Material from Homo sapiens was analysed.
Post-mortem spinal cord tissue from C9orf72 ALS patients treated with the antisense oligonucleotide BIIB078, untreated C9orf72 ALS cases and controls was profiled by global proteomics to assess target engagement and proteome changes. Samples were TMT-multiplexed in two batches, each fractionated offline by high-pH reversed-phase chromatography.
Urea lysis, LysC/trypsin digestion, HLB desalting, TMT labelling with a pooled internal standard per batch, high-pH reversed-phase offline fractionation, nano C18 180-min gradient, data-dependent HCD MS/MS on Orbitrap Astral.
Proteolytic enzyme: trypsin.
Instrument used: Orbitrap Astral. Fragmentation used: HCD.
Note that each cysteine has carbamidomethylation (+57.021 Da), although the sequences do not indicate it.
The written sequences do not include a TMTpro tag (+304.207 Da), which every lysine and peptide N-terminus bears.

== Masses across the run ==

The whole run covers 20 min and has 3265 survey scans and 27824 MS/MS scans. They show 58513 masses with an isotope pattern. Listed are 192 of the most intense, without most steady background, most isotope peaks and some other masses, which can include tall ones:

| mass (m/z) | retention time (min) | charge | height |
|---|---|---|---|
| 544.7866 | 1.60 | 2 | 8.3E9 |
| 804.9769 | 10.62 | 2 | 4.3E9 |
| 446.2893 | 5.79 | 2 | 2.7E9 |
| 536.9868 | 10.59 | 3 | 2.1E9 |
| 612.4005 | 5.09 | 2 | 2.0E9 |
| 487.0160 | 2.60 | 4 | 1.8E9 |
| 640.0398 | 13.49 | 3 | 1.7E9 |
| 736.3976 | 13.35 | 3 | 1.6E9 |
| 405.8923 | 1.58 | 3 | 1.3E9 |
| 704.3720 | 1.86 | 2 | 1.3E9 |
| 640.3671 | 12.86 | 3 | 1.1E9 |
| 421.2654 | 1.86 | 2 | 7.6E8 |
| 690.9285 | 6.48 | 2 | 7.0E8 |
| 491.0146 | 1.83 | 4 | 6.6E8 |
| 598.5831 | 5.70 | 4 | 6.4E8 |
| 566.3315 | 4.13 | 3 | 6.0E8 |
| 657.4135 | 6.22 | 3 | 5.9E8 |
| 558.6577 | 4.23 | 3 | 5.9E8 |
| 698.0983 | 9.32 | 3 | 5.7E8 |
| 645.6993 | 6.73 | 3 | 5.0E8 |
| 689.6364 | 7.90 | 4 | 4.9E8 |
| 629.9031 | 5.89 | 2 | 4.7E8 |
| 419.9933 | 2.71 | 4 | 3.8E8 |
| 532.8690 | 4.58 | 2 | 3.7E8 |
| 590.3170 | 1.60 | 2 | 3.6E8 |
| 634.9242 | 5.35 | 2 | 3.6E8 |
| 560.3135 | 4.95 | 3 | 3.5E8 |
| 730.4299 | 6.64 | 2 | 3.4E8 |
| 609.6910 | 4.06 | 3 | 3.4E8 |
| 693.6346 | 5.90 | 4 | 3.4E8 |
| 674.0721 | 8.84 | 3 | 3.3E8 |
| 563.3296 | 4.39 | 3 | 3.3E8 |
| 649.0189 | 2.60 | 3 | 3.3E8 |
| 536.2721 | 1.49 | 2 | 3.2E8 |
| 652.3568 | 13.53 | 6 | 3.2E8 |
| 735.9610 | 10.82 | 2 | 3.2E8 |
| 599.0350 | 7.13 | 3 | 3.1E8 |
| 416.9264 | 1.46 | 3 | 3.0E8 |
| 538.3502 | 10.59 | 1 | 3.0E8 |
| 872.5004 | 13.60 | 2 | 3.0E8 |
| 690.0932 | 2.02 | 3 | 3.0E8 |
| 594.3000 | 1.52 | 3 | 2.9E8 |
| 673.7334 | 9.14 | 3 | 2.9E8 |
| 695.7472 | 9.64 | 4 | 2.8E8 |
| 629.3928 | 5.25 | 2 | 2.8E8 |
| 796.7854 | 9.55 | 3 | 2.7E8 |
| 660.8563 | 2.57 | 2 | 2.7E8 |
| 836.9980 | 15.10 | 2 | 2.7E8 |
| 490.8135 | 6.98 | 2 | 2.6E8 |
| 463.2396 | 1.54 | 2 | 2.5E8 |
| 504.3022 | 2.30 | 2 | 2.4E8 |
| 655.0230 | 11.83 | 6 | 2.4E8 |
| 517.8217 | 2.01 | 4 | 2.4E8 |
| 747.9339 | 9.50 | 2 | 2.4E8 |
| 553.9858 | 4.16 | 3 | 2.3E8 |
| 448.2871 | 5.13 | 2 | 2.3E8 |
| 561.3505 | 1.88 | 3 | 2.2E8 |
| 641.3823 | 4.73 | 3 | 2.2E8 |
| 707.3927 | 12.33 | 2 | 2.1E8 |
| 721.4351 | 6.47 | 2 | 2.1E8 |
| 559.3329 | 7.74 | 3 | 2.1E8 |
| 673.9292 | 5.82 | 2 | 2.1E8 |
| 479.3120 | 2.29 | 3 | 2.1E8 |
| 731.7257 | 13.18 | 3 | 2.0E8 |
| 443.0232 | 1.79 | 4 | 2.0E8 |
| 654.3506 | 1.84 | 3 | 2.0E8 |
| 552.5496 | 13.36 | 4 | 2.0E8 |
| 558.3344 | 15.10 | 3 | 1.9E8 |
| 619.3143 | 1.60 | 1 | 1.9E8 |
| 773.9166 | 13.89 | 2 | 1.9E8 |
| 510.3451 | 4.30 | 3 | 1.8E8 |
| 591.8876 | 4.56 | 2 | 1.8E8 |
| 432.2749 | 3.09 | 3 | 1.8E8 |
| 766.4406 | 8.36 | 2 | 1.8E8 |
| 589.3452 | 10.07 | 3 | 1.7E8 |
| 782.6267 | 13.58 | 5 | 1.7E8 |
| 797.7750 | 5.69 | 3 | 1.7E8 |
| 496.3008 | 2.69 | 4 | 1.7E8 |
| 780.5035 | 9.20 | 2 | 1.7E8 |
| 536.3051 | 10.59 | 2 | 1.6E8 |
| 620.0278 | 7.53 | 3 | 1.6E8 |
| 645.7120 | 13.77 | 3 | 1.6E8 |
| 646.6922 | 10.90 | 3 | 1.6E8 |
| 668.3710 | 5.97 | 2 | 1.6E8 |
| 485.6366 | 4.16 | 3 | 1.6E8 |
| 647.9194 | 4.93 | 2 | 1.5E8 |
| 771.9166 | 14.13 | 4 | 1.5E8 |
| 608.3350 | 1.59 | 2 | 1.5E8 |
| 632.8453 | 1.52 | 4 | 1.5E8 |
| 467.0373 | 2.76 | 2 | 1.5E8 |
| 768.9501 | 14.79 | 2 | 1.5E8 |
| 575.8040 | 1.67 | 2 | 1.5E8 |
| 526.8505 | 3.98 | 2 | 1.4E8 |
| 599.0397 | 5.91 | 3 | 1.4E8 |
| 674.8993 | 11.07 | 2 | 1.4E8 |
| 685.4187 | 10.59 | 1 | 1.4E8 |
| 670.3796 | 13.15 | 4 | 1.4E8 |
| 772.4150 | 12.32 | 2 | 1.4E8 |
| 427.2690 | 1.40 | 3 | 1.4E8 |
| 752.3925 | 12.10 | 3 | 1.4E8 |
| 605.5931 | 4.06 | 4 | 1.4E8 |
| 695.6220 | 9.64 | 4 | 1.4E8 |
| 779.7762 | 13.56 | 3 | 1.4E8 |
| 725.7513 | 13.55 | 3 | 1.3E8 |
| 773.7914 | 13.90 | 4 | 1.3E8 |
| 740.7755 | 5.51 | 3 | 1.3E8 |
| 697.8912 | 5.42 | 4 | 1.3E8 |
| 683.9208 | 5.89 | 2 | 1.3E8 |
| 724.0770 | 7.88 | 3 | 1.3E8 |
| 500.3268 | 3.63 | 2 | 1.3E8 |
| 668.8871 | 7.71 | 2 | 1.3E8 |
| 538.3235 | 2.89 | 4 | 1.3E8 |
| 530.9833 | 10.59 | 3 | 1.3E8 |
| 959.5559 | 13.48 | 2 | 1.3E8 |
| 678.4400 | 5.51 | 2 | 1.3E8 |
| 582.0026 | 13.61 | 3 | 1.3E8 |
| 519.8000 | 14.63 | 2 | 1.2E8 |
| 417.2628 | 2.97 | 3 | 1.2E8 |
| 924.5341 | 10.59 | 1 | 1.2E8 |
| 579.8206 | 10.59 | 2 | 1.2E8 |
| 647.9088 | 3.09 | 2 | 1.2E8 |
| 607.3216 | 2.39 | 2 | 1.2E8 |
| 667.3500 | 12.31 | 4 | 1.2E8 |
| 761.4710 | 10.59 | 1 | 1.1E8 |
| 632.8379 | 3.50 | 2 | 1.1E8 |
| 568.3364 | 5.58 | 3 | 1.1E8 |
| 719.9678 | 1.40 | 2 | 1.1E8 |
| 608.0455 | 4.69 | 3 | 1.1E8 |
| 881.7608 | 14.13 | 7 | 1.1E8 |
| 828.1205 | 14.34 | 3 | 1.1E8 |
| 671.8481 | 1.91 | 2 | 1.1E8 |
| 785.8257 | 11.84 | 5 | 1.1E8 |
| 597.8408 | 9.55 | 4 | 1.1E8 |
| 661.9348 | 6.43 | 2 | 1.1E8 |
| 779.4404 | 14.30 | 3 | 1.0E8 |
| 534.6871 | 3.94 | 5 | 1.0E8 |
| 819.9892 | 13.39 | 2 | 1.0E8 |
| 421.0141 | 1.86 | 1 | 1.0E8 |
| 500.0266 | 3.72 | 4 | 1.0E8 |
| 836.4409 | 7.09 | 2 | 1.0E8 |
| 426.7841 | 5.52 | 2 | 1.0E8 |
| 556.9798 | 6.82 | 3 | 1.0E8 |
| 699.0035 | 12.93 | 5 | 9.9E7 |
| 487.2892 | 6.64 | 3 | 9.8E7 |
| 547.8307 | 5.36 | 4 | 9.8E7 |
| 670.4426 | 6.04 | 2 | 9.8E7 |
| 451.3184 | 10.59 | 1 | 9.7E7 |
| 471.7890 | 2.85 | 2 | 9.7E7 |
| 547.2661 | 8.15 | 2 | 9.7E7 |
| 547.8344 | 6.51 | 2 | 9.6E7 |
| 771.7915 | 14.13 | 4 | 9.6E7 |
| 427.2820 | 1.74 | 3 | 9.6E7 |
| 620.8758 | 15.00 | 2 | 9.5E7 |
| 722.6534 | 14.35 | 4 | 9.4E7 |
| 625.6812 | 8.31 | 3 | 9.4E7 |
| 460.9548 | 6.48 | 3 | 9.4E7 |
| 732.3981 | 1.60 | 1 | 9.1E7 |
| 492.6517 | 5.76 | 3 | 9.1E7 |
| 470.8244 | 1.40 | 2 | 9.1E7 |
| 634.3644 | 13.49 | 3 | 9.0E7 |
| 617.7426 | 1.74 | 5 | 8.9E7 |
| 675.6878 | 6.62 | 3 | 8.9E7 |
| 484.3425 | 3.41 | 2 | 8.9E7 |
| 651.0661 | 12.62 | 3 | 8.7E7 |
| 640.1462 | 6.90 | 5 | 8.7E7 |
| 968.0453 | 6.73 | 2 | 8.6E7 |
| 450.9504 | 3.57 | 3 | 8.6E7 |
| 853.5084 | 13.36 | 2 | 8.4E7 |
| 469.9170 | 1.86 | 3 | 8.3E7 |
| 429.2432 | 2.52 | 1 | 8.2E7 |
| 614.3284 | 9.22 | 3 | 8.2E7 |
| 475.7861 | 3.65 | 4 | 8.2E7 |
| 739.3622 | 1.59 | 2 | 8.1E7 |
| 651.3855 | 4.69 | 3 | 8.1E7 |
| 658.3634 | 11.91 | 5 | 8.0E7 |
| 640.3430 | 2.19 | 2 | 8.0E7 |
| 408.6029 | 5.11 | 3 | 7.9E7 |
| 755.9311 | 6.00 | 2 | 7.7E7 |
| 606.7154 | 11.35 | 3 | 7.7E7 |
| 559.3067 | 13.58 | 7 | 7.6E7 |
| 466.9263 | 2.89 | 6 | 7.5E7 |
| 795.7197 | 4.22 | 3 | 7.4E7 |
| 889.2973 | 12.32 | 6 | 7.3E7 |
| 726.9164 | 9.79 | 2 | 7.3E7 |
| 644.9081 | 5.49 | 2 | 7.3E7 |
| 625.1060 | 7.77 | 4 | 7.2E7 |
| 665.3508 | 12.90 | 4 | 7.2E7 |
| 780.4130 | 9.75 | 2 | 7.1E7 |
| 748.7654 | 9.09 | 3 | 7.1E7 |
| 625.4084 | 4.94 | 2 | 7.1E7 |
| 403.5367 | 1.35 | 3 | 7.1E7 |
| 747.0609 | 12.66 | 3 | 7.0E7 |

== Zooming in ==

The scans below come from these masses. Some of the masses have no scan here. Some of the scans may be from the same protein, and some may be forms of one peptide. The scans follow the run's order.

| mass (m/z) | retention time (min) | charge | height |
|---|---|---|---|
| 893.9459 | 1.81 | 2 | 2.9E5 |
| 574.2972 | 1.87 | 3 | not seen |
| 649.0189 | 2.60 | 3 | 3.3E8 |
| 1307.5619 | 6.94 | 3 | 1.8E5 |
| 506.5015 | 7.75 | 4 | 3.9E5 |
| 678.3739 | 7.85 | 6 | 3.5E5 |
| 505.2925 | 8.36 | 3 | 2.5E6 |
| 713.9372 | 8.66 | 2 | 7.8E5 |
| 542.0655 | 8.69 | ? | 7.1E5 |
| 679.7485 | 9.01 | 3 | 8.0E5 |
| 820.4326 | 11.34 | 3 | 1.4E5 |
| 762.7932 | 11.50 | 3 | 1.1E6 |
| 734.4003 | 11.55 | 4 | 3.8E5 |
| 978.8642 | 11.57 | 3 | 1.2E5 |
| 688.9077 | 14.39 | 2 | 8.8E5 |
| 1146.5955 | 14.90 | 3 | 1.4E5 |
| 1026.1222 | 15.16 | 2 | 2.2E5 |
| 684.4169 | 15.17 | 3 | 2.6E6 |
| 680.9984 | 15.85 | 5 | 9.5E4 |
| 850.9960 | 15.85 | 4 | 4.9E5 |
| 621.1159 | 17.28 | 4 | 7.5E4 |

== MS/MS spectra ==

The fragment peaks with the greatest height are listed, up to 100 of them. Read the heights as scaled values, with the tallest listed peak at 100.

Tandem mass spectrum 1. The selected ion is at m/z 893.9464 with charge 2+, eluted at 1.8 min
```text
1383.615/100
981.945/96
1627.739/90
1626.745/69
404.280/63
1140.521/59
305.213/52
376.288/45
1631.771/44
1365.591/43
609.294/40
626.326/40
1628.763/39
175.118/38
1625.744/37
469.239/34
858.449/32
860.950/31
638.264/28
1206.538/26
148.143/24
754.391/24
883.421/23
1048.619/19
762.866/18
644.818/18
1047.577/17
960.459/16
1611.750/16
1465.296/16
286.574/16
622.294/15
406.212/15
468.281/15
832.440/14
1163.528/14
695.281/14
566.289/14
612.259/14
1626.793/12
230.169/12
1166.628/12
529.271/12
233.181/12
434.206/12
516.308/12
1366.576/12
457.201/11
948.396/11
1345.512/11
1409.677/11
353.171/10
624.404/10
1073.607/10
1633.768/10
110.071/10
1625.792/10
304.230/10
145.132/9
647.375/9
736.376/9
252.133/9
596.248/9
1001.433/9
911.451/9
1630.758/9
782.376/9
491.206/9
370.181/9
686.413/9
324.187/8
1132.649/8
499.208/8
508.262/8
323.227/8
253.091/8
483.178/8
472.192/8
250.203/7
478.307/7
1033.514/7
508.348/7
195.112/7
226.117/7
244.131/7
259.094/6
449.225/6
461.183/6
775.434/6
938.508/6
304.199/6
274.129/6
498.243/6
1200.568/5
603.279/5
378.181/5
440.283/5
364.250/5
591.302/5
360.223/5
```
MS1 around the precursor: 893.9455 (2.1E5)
Peaks accounted for:
| m/z | ion |
|---|---|
| 175.12 | y1+ |
| 226.12 | PGA internal |
| 252.13 | PPG internal |
| 305.21 | whole tag |
| 376.29 | a1+ |
| 404.28 | b1+ |
| 529.27 | y5+ |
| 609.29 | y6-NH3+ |
| 626.33 | y6+ |
| 647.38 | b4+ |
| 736.38 | y7-H2O+ |
| 754.39 | y7+ |
| 775.43 | b6+ |
| 883.42 | y8+ |
| 1033.51 | b8+ |
| 1140.52 | y11+ |
| 1365.59 | y14-H2O+ |
| 1366.58 | y14-NH3+ |
| 1383.62 | y14+ |
Potential peptides:
  VGGEGAEEQPPGAER - 0.99
Source protein: Periaxin (PRX, Q9BXM0)

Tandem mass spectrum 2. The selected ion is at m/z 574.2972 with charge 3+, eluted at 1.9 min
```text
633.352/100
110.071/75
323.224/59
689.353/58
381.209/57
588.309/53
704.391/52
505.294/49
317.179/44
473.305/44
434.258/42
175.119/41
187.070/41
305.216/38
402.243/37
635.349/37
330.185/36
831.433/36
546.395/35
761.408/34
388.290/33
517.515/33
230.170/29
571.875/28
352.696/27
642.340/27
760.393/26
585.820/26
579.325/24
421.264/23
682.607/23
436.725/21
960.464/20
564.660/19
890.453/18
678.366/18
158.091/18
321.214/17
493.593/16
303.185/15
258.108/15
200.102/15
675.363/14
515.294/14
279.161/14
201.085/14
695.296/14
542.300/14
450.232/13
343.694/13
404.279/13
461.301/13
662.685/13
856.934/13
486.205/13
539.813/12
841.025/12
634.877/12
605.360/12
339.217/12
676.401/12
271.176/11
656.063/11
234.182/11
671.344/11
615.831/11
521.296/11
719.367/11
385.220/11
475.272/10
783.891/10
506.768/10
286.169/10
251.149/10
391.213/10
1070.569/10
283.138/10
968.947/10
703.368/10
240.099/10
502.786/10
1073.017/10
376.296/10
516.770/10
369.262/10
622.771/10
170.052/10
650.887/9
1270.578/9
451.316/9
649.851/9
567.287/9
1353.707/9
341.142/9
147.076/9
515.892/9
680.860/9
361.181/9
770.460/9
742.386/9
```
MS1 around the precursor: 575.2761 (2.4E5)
Peaks accounted for:
| m/z | ion |
|---|---|
| 158.09 | y1-NH3+ |
| 175.12 | y1+ |
| 240.10 | AGE-H2O internal |
| 258.11 | AGE internal |
| 271.18 | y2-NH3+ |
| 305.22 | whole tag |
| 385.22 | y4-NH3+ |
| 402.24 | y4+ |
| 434.26 | b1+ |
| 505.29 | b2+ |
| 588.31 | y6+ |
| 605.36 | a3+ |
| 633.35 | b3+ |
| 671.34 | y7-H2O+ |
| 689.35 | y7+ |
| 704.39 | b4+ |
| 742.39 | y8-H2O+ |
| 760.39 | y8+ |
| 761.41 | b5+ |
| 831.43 | y9+ |
| 890.45 | b6+ |
| 960.46 | y10+ |
Potential peptides:
  EAQAGEAATGEGGLR - 0.99
Source protein: Periaxin (PRX, Q9BXM0)

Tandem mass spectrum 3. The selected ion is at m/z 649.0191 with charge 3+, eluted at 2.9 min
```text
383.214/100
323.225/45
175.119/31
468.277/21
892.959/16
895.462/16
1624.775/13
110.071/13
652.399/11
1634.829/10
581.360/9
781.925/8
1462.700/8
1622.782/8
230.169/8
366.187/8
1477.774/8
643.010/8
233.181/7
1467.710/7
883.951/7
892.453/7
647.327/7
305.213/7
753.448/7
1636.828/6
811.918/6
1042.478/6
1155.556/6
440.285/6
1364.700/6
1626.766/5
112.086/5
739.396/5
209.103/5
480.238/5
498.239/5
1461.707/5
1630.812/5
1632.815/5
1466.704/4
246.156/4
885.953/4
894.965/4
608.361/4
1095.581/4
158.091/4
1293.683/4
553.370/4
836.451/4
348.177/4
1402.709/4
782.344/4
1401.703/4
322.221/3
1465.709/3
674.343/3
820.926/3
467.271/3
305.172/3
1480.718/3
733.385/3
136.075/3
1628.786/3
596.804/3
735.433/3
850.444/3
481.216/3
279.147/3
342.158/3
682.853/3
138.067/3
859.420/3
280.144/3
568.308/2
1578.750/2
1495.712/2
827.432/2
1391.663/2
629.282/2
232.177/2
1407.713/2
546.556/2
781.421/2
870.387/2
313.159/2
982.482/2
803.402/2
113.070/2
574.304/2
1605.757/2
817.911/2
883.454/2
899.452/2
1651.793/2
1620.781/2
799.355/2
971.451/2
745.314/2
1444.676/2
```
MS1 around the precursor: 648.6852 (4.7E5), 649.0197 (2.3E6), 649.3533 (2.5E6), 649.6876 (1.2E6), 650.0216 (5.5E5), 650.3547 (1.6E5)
Peaks accounted for:
| m/z | ion |
|---|---|
| 110.07 | Imm-H |
| 112.09 | Imm-R-NH3 |
| 136.08 | Imm-Y |
| 158.09 | y1-NH3+ |
| 175.12 | y1+ |
| 209.10 | HA internal |
| 246.16 | y2+ |
| 305.21 | whole tag |
| 366.19 | y3-NH3+ |
| 383.21 | y3+ |
| 440.29 | a1+ |
| 467.27 | b6-NH3++ |
| 468.28 | b1+ |
| 480.24 | y4+ |
| 498.24 | y10++ |
| 553.37 | a2+ |
| 581.36 | b2+ |
| 643.01 | precursor-H2O+++ |
| 674.34 | y14-NH3++ |
| 682.85 | y14++ |
| 739.40 | y15++ |
| 781.93 | b13++ |
| 850.44 | b14++ |
| 885.95 | b15++ |
| 1364.70 | y14+ |
| 1477.77 | y15+ |
Potential peptides:
  YLRAAAGGTRGSN(-17.03)HAR - 0.35
  anything else - 0.65
Source protein: Cyclin-dependent kinase inhibitor 2A (CDKN2A, P42771), if the peptide is right

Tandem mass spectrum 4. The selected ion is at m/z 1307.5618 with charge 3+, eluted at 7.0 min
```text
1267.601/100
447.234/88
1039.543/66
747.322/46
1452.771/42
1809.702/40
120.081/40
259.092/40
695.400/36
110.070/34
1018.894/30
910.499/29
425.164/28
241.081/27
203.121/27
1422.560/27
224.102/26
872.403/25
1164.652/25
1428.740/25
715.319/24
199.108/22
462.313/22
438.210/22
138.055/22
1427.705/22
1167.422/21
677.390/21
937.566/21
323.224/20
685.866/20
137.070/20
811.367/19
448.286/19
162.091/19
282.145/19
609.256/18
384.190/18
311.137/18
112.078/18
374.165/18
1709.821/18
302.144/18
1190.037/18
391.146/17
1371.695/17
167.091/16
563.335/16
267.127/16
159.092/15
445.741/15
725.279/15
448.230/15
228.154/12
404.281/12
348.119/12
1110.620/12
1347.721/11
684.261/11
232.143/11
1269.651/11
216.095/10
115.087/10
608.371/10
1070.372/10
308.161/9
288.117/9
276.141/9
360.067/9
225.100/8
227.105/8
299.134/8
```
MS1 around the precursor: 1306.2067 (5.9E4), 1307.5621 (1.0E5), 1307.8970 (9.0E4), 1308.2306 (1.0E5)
Peaks accounted for:
| m/z | ion |
|---|---|
| 120.08 | Imm-F |
| 232.14 | y2+ |
| 282.15 | PSP internal |
| 302.14 | y3-NH3+ |
| 404.28 | b1+ |
| 447.23 | y5+ |
| 608.37 | b3+ |
| 677.39 | b4-H2O+ |
| 695.40 | b4+ |
| 910.50 | b6+ |
| 1039.54 | b7+ |
| 1269.65 | b9+ |
| 1422.56 | y14+ |
| 1427.71 | b11+ |
| 1809.70 | y17+ |
Potential peptides:
  VGFSQSEMVTGEGSPSPEEEEEEEEEGSGEGASGR with an M+1 precursor - 0.90
Source protein: Periaxin (PRX, Q9BXM0)

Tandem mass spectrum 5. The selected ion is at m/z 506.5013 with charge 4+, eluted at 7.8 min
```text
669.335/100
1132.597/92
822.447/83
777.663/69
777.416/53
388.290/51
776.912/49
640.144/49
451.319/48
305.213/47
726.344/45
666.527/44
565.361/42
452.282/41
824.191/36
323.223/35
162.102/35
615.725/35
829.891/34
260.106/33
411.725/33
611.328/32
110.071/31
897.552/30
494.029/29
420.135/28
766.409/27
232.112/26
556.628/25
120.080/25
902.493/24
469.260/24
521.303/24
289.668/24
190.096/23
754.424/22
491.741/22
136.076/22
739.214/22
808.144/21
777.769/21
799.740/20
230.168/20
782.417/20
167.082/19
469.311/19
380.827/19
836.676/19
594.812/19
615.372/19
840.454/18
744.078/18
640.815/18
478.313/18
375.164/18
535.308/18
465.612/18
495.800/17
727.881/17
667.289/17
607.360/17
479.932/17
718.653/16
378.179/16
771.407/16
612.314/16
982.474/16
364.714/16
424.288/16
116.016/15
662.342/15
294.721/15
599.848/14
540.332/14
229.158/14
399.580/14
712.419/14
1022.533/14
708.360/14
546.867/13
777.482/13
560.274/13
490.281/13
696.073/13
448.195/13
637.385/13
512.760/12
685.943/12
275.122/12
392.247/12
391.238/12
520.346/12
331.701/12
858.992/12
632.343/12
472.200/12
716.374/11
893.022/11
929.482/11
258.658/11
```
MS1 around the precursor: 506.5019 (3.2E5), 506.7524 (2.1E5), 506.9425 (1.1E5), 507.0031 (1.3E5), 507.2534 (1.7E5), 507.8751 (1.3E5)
Peaks accounted for:
| m/z | ion |
|---|---|
| 120.08 | Imm-F |
| 305.21 | whole tag |
| 411.73 | y4++ |
| 424.29 | a1+ |
| 451.32 | y1+ |
| 452.28 | b1+ |
| 491.74 | y5++ |
| 565.36 | y2+ |
| 612.31 | b2+ |
| 669.34 | b3+ |
| 708.36 | y3-NH3+ |
| 754.42 | a4+ |
| 782.42 | b4+ |
| 822.45 | y4+ |
| 982.47 | y5+ |
Potential peptides:
  FCGLCVCPCNK - 0.99
Source protein: Synaptosomal-associated protein 25 (SNAP25, P60880)

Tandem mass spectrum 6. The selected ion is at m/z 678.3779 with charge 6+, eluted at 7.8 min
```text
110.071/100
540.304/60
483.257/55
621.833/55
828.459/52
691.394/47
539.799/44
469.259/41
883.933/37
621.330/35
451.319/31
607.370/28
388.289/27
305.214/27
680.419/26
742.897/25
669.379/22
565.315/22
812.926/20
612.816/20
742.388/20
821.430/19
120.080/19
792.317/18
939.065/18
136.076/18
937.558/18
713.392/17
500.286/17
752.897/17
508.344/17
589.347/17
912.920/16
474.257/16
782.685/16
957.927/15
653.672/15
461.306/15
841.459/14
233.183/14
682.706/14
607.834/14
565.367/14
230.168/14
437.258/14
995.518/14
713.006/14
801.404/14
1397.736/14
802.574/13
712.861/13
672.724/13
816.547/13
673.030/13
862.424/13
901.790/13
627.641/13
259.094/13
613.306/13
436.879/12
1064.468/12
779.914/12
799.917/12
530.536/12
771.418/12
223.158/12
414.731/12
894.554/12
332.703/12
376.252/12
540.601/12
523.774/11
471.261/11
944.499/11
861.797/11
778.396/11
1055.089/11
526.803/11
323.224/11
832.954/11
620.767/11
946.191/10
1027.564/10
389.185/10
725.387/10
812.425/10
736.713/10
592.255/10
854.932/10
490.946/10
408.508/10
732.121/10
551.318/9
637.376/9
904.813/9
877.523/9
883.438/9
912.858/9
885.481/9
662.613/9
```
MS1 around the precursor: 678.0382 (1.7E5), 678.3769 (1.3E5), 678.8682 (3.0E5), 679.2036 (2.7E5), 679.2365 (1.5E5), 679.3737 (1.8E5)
Peaks accounted for: -
Potential peptides: not identified

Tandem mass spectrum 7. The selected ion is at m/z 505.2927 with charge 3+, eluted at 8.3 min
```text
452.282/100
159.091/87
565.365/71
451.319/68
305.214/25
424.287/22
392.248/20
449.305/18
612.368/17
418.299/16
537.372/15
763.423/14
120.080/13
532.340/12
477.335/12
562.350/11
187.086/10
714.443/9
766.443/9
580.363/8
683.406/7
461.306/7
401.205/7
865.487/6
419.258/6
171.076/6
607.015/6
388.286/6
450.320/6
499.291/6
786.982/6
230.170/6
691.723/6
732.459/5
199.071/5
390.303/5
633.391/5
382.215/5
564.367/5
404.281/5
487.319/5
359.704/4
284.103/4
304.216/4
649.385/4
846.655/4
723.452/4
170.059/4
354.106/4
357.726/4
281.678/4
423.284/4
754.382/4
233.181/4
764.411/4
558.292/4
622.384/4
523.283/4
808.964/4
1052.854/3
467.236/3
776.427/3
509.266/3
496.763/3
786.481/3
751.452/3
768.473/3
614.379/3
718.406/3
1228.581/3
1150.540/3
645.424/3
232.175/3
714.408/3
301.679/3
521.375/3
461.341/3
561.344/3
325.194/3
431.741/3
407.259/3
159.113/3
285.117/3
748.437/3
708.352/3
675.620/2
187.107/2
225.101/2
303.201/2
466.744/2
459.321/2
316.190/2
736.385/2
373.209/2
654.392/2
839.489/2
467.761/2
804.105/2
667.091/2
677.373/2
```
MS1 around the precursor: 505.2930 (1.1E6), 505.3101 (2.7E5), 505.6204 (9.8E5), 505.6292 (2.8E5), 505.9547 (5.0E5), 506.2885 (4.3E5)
Peaks accounted for:
| m/z | ion |
|---|---|
| 120.08 | Imm-F |
| 159.09 | Imm-W |
| 171.08 | S(-18.01)E-CO internal |
| 199.07 | S(-18.01)E internal |
| 281.68 | y2-H2O++ |
| 305.21 | whole tag |
| 316.19 | y3-H2O++ |
| 325.19 | y3++ |
| 373.21 | y4-H2O++ |
| 382.22 | y4++ |
| 424.29 | a1+ |
| 451.32 | y1+ |
| 452.28 | b1+ |
| 466.74 | y5-NH3++ |
| 499.29 | precursor-H2O+++ |
| 523.28 | y6-NH3++ |
| 537.37 | a2+ |
| 562.35 | y2-H2O+ |
| 565.37 | b2+ |
| 580.36 | y2+ |
| 649.39 | y3+ |
| 723.45 | a3+ |
| 751.45 | b3+ |
| 763.42 | y4+ |
| 865.49 | b4+ |
Potential peptides:
  FIWNS(-18.01)EK - 0.90
Source protein: Sodium/potassium-transporting ATPase subunit beta-1 (ATP1B1, P05026)

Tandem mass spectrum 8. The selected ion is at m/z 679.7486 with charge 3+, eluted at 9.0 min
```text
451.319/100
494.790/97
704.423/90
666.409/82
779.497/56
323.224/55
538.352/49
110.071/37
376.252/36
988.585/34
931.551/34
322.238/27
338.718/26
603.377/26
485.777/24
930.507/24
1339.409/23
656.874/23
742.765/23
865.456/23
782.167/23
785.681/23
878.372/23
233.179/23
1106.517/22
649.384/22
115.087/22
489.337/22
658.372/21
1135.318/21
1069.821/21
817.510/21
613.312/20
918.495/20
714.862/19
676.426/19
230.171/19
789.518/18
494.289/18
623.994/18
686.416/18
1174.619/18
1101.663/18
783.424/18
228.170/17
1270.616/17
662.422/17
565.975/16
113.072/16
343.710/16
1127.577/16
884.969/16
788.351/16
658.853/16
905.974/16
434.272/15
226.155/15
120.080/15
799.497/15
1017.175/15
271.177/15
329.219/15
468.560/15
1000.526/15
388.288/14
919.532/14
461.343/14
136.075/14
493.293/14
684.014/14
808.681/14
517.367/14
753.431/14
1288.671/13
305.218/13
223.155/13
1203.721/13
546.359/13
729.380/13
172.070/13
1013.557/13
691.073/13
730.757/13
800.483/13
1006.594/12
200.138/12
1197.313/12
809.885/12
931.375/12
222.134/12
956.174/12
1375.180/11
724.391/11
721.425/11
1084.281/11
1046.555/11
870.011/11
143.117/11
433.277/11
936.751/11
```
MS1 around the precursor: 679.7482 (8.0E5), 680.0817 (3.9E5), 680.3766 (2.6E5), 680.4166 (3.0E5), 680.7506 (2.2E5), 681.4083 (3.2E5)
Peaks accounted for:
| m/z | ion |
|---|---|
| 376.25 | b1+ |
| 451.32 | y1+ |
| 461.34 | a2+ |
| 489.34 | b2+ |
| 538.35 | y2+ |
| 603.38 | b3+ |
| 649.38 | y3-NH3+ |
| 666.41 | y3+ |
| 686.42 | b4-H2O+ |
| 704.42 | b4+ |
| 779.50 | y4+ |
| 789.52 | a5+ |
| 799.50 | b5-H2O+ |
| 800.48 | b5-NH3+ |
| 817.51 | b5+ |
| 931.55 | b6+ |
| 988.59 | b7+ |
| 1101.66 | b8+ |
Potential peptides:
  AINTLNGLRLQSK with an M+1 precursor - 0.80
  AINTLNGLRLQ(+0.98)SK - 0.05
  anything else - 0.15
Source protein: ELAV-like protein 1 (ELAVL1, Q15717)

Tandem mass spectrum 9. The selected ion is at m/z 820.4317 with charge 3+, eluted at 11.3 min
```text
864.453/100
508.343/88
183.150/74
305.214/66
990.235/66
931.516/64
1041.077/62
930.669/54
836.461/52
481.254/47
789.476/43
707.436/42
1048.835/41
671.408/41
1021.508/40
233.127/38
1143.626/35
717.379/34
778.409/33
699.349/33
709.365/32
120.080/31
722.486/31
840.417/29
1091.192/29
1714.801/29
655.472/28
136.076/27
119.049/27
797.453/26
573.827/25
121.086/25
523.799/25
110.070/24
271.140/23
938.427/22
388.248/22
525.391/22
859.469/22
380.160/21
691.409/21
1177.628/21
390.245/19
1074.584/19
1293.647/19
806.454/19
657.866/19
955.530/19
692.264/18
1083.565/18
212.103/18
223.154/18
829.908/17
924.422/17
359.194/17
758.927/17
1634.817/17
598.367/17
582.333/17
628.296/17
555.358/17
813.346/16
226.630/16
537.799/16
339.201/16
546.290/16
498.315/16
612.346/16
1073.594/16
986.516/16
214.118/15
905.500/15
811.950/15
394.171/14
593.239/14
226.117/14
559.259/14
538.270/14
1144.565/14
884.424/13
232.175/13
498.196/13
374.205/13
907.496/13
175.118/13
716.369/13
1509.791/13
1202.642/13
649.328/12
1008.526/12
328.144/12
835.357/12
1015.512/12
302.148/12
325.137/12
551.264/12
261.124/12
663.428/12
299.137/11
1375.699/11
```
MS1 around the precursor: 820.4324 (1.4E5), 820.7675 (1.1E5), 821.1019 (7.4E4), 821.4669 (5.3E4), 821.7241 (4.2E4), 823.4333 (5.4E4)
Peaks accounted for:
| m/z | ion |
|---|---|
| 120.08 | Imm-F |
| 136.08 | Imm-Y |
| 305.21 | whole tag |
| 508.34 | y2+ |
| 546.29 | b3-NH3+ |
| 671.41 | y3+ |
| 717.38 | b5+ |
| 836.46 | a6+ |
| 864.45 | b6+ |
| 931.52 | y5+ |
| 1074.58 | b8+ |
| 1202.64 | b9+ |
Potential peptides:
  GNSPGFPLQYYPYYGK - 0.90
Source protein: Sodium/potassium-transporting ATPase subunit beta-1 (ATP1B1, P05026)

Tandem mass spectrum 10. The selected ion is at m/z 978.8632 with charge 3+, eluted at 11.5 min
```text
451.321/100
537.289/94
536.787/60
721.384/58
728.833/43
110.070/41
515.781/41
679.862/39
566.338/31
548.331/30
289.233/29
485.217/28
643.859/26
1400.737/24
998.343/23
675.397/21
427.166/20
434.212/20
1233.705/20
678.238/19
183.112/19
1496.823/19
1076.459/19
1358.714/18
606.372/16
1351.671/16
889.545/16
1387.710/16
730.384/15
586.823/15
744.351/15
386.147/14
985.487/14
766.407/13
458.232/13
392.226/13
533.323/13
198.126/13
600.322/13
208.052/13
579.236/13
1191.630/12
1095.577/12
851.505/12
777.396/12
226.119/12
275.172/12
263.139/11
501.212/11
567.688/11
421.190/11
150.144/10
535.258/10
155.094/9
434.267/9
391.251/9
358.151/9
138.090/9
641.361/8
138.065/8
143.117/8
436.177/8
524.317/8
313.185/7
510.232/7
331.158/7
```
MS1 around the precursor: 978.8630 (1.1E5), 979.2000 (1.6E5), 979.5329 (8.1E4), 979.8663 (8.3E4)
Peaks accounted for:
| m/z | ion |
|---|---|
| 110.07 | Imm-H |
| 386.15 | PQC internal |
| 451.32 | y1+ |
| 485.22 | PQCV internal |
| 537.29 | b7++ |
| 548.33 | y2-H2O+ |
| 566.34 | y2+ |
| 586.82 | b8++ |
| 606.37 | b3+ |
| 679.86 | b9++ |
| 721.38 | b10-H2O++ |
| 730.38 | b10++ |
| 766.41 | b4+ |
| 1358.71 | b9+ |
Potential peptides:
  SITCIHGVWTQLPQCVAIDK - 0.90
Source protein: Complement factor H (CFH, P08603)

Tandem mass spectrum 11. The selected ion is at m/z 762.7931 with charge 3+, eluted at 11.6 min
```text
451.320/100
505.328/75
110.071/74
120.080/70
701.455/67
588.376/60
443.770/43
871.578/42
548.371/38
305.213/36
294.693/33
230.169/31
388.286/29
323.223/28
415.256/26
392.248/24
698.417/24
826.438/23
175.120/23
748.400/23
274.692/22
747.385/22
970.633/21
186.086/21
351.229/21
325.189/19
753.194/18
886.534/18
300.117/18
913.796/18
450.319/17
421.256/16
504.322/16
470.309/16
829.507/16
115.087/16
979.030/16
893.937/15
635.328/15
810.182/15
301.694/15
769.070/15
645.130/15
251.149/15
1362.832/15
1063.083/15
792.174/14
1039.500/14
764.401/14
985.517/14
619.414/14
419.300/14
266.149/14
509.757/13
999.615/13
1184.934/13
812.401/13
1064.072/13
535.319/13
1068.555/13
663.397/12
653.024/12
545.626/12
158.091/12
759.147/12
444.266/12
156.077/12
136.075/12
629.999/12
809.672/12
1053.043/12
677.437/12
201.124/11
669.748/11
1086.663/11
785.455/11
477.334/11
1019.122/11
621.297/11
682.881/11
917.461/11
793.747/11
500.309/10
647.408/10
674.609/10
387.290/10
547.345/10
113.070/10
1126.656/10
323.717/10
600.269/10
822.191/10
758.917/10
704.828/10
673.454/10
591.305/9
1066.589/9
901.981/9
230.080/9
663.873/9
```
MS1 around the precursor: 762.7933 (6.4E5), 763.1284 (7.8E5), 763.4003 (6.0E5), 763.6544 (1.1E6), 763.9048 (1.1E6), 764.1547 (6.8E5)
Peaks accounted for:
| m/z | ion |
|---|---|
| 110.07 | Imm-H |
| 294.69 | y2++ |
| 305.21 | whole tag |
| 325.19 | PVQ internal |
| 351.23 | y3++ |
| 392.25 | b1+ |
| 421.26 | GILH internal |
| 451.32 | y1+ |
| 477.33 | a2+ |
| 505.33 | b2+ |
| 588.38 | y2+ |
| 673.45 | a4+ |
| 701.46 | b4+ |
| 829.51 | b5+ |
| 871.58 | y5+ |
| 886.53 | b6+ |
| 970.63 | y6+ |
| 999.62 | b7+ |
| 1086.66 | b8+ |
Potential peptides:
  SLPVQGLSETVGILHK - 0.99
Source protein: GRAM domain-containing protein 2B (GRAMD2B, Q96HH9)

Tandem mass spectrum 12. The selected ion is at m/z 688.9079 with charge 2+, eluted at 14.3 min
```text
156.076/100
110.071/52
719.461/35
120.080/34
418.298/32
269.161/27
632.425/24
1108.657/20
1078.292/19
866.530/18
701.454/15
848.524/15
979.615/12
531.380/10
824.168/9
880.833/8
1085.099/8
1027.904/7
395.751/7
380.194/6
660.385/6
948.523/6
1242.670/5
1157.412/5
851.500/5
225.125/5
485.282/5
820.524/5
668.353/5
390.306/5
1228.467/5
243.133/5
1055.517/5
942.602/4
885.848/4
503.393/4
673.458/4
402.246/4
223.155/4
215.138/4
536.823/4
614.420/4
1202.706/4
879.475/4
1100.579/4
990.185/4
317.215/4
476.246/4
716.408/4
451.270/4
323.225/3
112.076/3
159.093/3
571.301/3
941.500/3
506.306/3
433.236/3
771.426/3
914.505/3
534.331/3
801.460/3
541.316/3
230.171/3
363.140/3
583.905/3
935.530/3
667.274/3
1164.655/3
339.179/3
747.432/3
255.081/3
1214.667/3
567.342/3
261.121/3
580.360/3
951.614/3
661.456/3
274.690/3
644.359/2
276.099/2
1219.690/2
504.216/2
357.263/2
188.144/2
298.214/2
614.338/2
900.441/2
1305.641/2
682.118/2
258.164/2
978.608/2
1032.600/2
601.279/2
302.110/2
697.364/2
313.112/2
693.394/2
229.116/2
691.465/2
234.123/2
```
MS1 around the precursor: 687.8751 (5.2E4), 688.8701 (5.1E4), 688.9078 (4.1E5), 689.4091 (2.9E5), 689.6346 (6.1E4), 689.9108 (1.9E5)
Peaks accounted for:
| m/z | ion |
|---|---|
| 110.07 | Imm-H |
| 120.08 | Imm-F |
| 156.08 | y1+ |
| 215.14 | IT internal |
| 225.13 | LE-H2O internal |
| 243.13 | LE internal |
| 269.16 | y2+ |
| 380.19 | y3-H2O+ |
| 390.31 | a1+ |
| 418.30 | b1+ |
| 531.38 | b2+ |
| 614.42 | b3-H2O+ |
| 632.43 | b3+ |
| 691.47 | a4+ |
| 701.45 | b4-H2O+ |
| 719.46 | b4+ |
| 848.52 | b5-H2O+ |
| 866.53 | b5+ |
| 941.50 | y8-H2O+ |
| 951.61 | a6+ |
| 979.62 | b6+ |
| 1108.66 | b7+ |
Potential peptides:
  LITSFLELH - 0.99
Source protein: Cytochrome b-245 chaperone 1 (CYBC1, Q9BQA9)

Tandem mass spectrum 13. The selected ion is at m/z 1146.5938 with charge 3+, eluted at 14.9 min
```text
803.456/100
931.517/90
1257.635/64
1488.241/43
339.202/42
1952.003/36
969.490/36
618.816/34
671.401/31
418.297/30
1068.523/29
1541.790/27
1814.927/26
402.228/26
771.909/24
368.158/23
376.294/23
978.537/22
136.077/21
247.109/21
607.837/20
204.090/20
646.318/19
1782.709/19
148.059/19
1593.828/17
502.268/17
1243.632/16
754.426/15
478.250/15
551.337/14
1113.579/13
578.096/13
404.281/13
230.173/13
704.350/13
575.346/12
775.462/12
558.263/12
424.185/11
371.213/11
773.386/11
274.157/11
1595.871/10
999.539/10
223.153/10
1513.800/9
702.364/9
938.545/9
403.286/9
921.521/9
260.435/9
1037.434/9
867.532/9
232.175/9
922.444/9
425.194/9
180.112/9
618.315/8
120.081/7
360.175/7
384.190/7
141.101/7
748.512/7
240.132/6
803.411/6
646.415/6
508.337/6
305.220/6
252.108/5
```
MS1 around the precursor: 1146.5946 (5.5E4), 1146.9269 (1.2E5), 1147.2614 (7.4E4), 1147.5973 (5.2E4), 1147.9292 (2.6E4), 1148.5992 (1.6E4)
Relative to scan 9, the neutral mass is about 978.49 Da heavier. Recurring here: that scan's y2+, y3+ and y5+.
Peaks accounted for:
| m/z | ion |
|---|---|
| 120.08 | Imm-F |
| 136.08 | Imm-Y |
| 339.20 | PLQ internal |
| 368.16 | YFG internal |
| 376.29 | a1+ |
| 404.28 | b1+ |
| 424.19 | YYP internal |
| 508.34 | y2+ |
| 575.35 | b3+ |
| 671.40 | y3+ |
| 775.46 | a5+ |
| 803.46 | b5+ |
| 931.52 | y5+ |
| 1113.58 | b7+ |
| 1257.64 | y7+ |
| 1541.79 | b12+ |
Potential peptides:
  VGNVEYFGLGNSPGFPLQYYPYYGK - 0.90
Source protein: Sodium/potassium-transporting ATPase subunit beta-1 (ATP1B1, P05026)

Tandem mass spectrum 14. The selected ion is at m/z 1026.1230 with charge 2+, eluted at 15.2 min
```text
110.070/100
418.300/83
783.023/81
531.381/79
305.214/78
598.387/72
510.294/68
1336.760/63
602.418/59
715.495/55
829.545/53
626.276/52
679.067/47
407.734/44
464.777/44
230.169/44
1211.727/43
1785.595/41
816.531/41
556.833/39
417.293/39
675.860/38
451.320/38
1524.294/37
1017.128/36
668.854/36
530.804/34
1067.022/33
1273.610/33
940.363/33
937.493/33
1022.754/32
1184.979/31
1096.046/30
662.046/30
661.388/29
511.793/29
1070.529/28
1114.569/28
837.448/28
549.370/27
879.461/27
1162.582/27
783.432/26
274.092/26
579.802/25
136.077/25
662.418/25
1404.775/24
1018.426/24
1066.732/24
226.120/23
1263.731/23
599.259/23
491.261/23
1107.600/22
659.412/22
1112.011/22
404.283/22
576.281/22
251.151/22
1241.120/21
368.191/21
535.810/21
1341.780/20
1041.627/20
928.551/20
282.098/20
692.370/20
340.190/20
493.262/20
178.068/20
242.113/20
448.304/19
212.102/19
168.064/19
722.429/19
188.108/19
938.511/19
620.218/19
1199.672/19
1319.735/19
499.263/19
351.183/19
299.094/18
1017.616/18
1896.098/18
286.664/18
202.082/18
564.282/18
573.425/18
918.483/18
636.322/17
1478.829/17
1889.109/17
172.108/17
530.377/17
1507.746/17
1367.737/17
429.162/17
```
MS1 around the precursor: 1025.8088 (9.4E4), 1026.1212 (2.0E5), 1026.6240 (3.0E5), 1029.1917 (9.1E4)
Peaks accounted for:
| m/z | ion |
|---|---|
| 305.21 | whole tag |
| 418.30 | b1+ |
| 451.32 | y1+ |
| 531.38 | b2+ |
| 598.39 | y2+ |
| 602.42 | b3+ |
| 715.50 | b4+ |
| 829.55 | b5+ |
| 1017.13 | precursor-H2O++ |
| 1017.62 | precursor-NH3++ |
| 1041.63 | b7+ |
| 1211.73 | b9+ |
Potential peptides:
  LLALNPDAVELFK - 0.99
Source protein: Ubiquitin-associated domain-containing protein 1 (UBAC1, Q9BSL1)

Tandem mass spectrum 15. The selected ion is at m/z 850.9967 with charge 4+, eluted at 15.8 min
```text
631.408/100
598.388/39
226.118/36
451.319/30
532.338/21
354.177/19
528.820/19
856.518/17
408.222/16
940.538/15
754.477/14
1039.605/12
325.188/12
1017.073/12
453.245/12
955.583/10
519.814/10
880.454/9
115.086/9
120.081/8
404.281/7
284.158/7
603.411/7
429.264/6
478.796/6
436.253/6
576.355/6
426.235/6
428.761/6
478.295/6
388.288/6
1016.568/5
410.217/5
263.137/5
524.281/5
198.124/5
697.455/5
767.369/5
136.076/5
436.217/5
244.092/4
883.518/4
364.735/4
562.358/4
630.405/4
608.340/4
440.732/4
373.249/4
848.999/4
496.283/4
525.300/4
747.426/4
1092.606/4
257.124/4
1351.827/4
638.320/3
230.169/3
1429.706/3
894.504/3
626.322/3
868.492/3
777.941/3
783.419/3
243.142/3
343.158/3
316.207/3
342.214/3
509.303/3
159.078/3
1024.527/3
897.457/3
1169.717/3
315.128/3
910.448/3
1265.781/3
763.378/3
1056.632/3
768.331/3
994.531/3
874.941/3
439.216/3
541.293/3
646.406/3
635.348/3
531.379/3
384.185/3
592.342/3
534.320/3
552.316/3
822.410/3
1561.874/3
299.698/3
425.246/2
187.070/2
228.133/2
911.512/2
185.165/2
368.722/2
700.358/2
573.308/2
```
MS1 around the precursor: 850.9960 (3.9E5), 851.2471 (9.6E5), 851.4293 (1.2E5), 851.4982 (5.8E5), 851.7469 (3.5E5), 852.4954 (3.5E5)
Peaks accounted for:
| m/z | ion |
|---|---|
| 120.08 | Imm-F |
| 187.07 | GE internal |
| 198.12 | PQ-CO internal |
| 226.12 | PQ internal |
| 228.13 | QV internal |
| 244.09 | GGE internal |
| 257.12 | GAQ internal |
| 299.70 | y2++ |
| 315.13 | AGGE internal |
| 325.19 | QVP internal |
| 343.16 | VGEG internal |
| 354.18 | PGAQ internal |
| 404.28 | b1+ |
| 426.24 | PQVT internal |
| 451.32 | y1+ |
| 453.25 | QVPQ internal |
| 524.28 | PGAQVA internal |
| 532.34 | b2+ |
| 598.39 | y2+ |
| 603.41 | a3+ |
| 631.41 | b3+ |
| 697.46 | y3+ |
| 754.48 | y4+ |
| 856.52 | b5+ |
| 883.52 | y5+ |
| 940.54 | y6+ |
| 955.58 | b6+ |
| 1016.57 | y18++ |
| 1017.07 | y18++ M+1 |
| 1039.61 | y7+ |
| 1056.63 | b7+ |
| 1169.72 | b8+ |
| 1265.78 | y9+ |
| 1351.83 | b10-H2O+ |
| 1561.87 | y13-H2O+ |
Potential peptides:
  VQVPQVTLSLPGAQVAGGELLVGEGVFK - 0.99
Source protein: Periaxin (PRX, Q9BXM0)

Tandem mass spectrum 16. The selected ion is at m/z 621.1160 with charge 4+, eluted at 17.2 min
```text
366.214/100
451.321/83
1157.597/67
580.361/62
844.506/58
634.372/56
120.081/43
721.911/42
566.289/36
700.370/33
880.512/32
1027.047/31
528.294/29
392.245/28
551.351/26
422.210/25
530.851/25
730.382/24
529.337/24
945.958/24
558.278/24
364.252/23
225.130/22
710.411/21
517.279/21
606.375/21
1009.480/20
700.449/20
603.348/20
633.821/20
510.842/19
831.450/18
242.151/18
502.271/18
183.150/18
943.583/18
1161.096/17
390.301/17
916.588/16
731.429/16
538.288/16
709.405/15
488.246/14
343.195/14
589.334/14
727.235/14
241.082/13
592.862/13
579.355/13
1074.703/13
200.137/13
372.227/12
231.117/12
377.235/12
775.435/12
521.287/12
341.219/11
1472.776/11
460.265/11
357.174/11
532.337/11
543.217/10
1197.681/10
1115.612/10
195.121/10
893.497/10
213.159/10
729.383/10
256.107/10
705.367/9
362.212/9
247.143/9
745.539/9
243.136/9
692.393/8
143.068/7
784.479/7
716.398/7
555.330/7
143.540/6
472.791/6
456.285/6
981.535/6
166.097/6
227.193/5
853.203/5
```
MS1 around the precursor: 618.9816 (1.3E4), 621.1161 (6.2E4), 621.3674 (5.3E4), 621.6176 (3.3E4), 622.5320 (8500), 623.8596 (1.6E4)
Peaks accounted for:
| m/z | ion |
|---|---|
| 120.08 | Imm-F |
| 341.22 | VIQ internal |
| 343.20 | IQT internal |
| 357.17 | NLE internal |
| 364.25 | a1+ |
| 392.25 | b1+ |
| 451.32 | y1+ |
| 460.27 | y5-NH3++ |
| 521.29 | b2+ |
| 551.35 | PLVIQ internal |
| 580.36 | y2+ |
| 606.38 | a3+ |
| 634.37 | b3+ |
| 709.41 | y3+ |
| 731.43 | b4+ |
| 844.51 | b5+ |
| 943.58 | b6+ |
Potential peptides:
  SELPLVIQTFLNLEEK - 0.99
Source protein: Sodium-coupled neutral amino acid transporter 3 (SLC38A3, Q99624)

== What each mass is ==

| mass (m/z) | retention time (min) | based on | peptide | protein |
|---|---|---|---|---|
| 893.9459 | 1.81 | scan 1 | VGGEGAEEQPPGAER | PRX |
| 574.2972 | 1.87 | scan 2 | EAQAGEAATGEGGLR | PRX |
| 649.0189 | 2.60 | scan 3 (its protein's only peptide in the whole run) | YLRAAAGGTRGSN(-17.03)HAR (only a guess) | CDKN2A, if the peptide is right (rests on one peptide) |
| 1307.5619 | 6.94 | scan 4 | VGFSQSEMVTGEGSPSPEEEEEEEEEGSGEGASGR with an M+1 precursor | PRX |
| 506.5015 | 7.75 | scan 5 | FCGLCVCPCNK | SNAP25 |
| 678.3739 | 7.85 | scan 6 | unknown | - |
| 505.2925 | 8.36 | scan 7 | FIWNS(-18.01)EK | ATP1B1 |
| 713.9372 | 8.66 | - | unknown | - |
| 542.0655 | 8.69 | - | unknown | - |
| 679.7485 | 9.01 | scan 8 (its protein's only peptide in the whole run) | AINTLNGLRLQSK with an M+1 precursor (uncertain) | ELAVL1 (rests on one peptide) |
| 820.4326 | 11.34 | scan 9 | GNSPGFPLQYYPYYGK | ATP1B1 |
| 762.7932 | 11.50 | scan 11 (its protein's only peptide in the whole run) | SLPVQGLSETVGILHK | GRAMD2B (rests on one peptide) |
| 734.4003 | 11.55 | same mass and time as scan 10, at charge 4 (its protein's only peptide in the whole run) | SITCIHGVWTQLPQCVAIDK | CFH (rests on one peptide) |
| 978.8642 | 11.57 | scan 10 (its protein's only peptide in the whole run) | SITCIHGVWTQLPQCVAIDK | CFH (rests on one peptide) |
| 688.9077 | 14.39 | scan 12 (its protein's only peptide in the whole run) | LITSFLELH | CYBC1 (rests on one peptide) |
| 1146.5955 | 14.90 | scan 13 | VGNVEYFGLGNSPGFPLQYYPYYGK | ATP1B1 |
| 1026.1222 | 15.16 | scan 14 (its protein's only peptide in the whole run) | LLALNPDAVELFK | UBAC1 (rests on one peptide) |
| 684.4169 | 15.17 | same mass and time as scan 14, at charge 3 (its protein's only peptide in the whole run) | LLALNPDAVELFK | UBAC1 (rests on one peptide) |
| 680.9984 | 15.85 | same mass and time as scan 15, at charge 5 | VQVPQVTLSLPGAQVAGGELLVGEGVFK | PRX |
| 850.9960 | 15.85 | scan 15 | VQVPQVTLSLPGAQVAGGELLVGEGVFK | PRX |
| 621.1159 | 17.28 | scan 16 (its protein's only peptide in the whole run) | SELPLVIQTFLNLEEK | SLC38A3 (rests on one peptide) |

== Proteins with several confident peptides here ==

- Scans 1, 2, 4 and 15: 4 peptides of Periaxin (PRX, Q9BXM0). These scans cover residues 1185-1212, 1230-1244, 1256-1270 and 1336-1370 of its 1461 residues.
- Scans 7, 9 and 13: 3 peptides of Sodium/potassium-transporting ATPase subunit beta-1 (ATP1B1, P05026). These scans cover residues 15-21 and 224-248 of its 303 residues.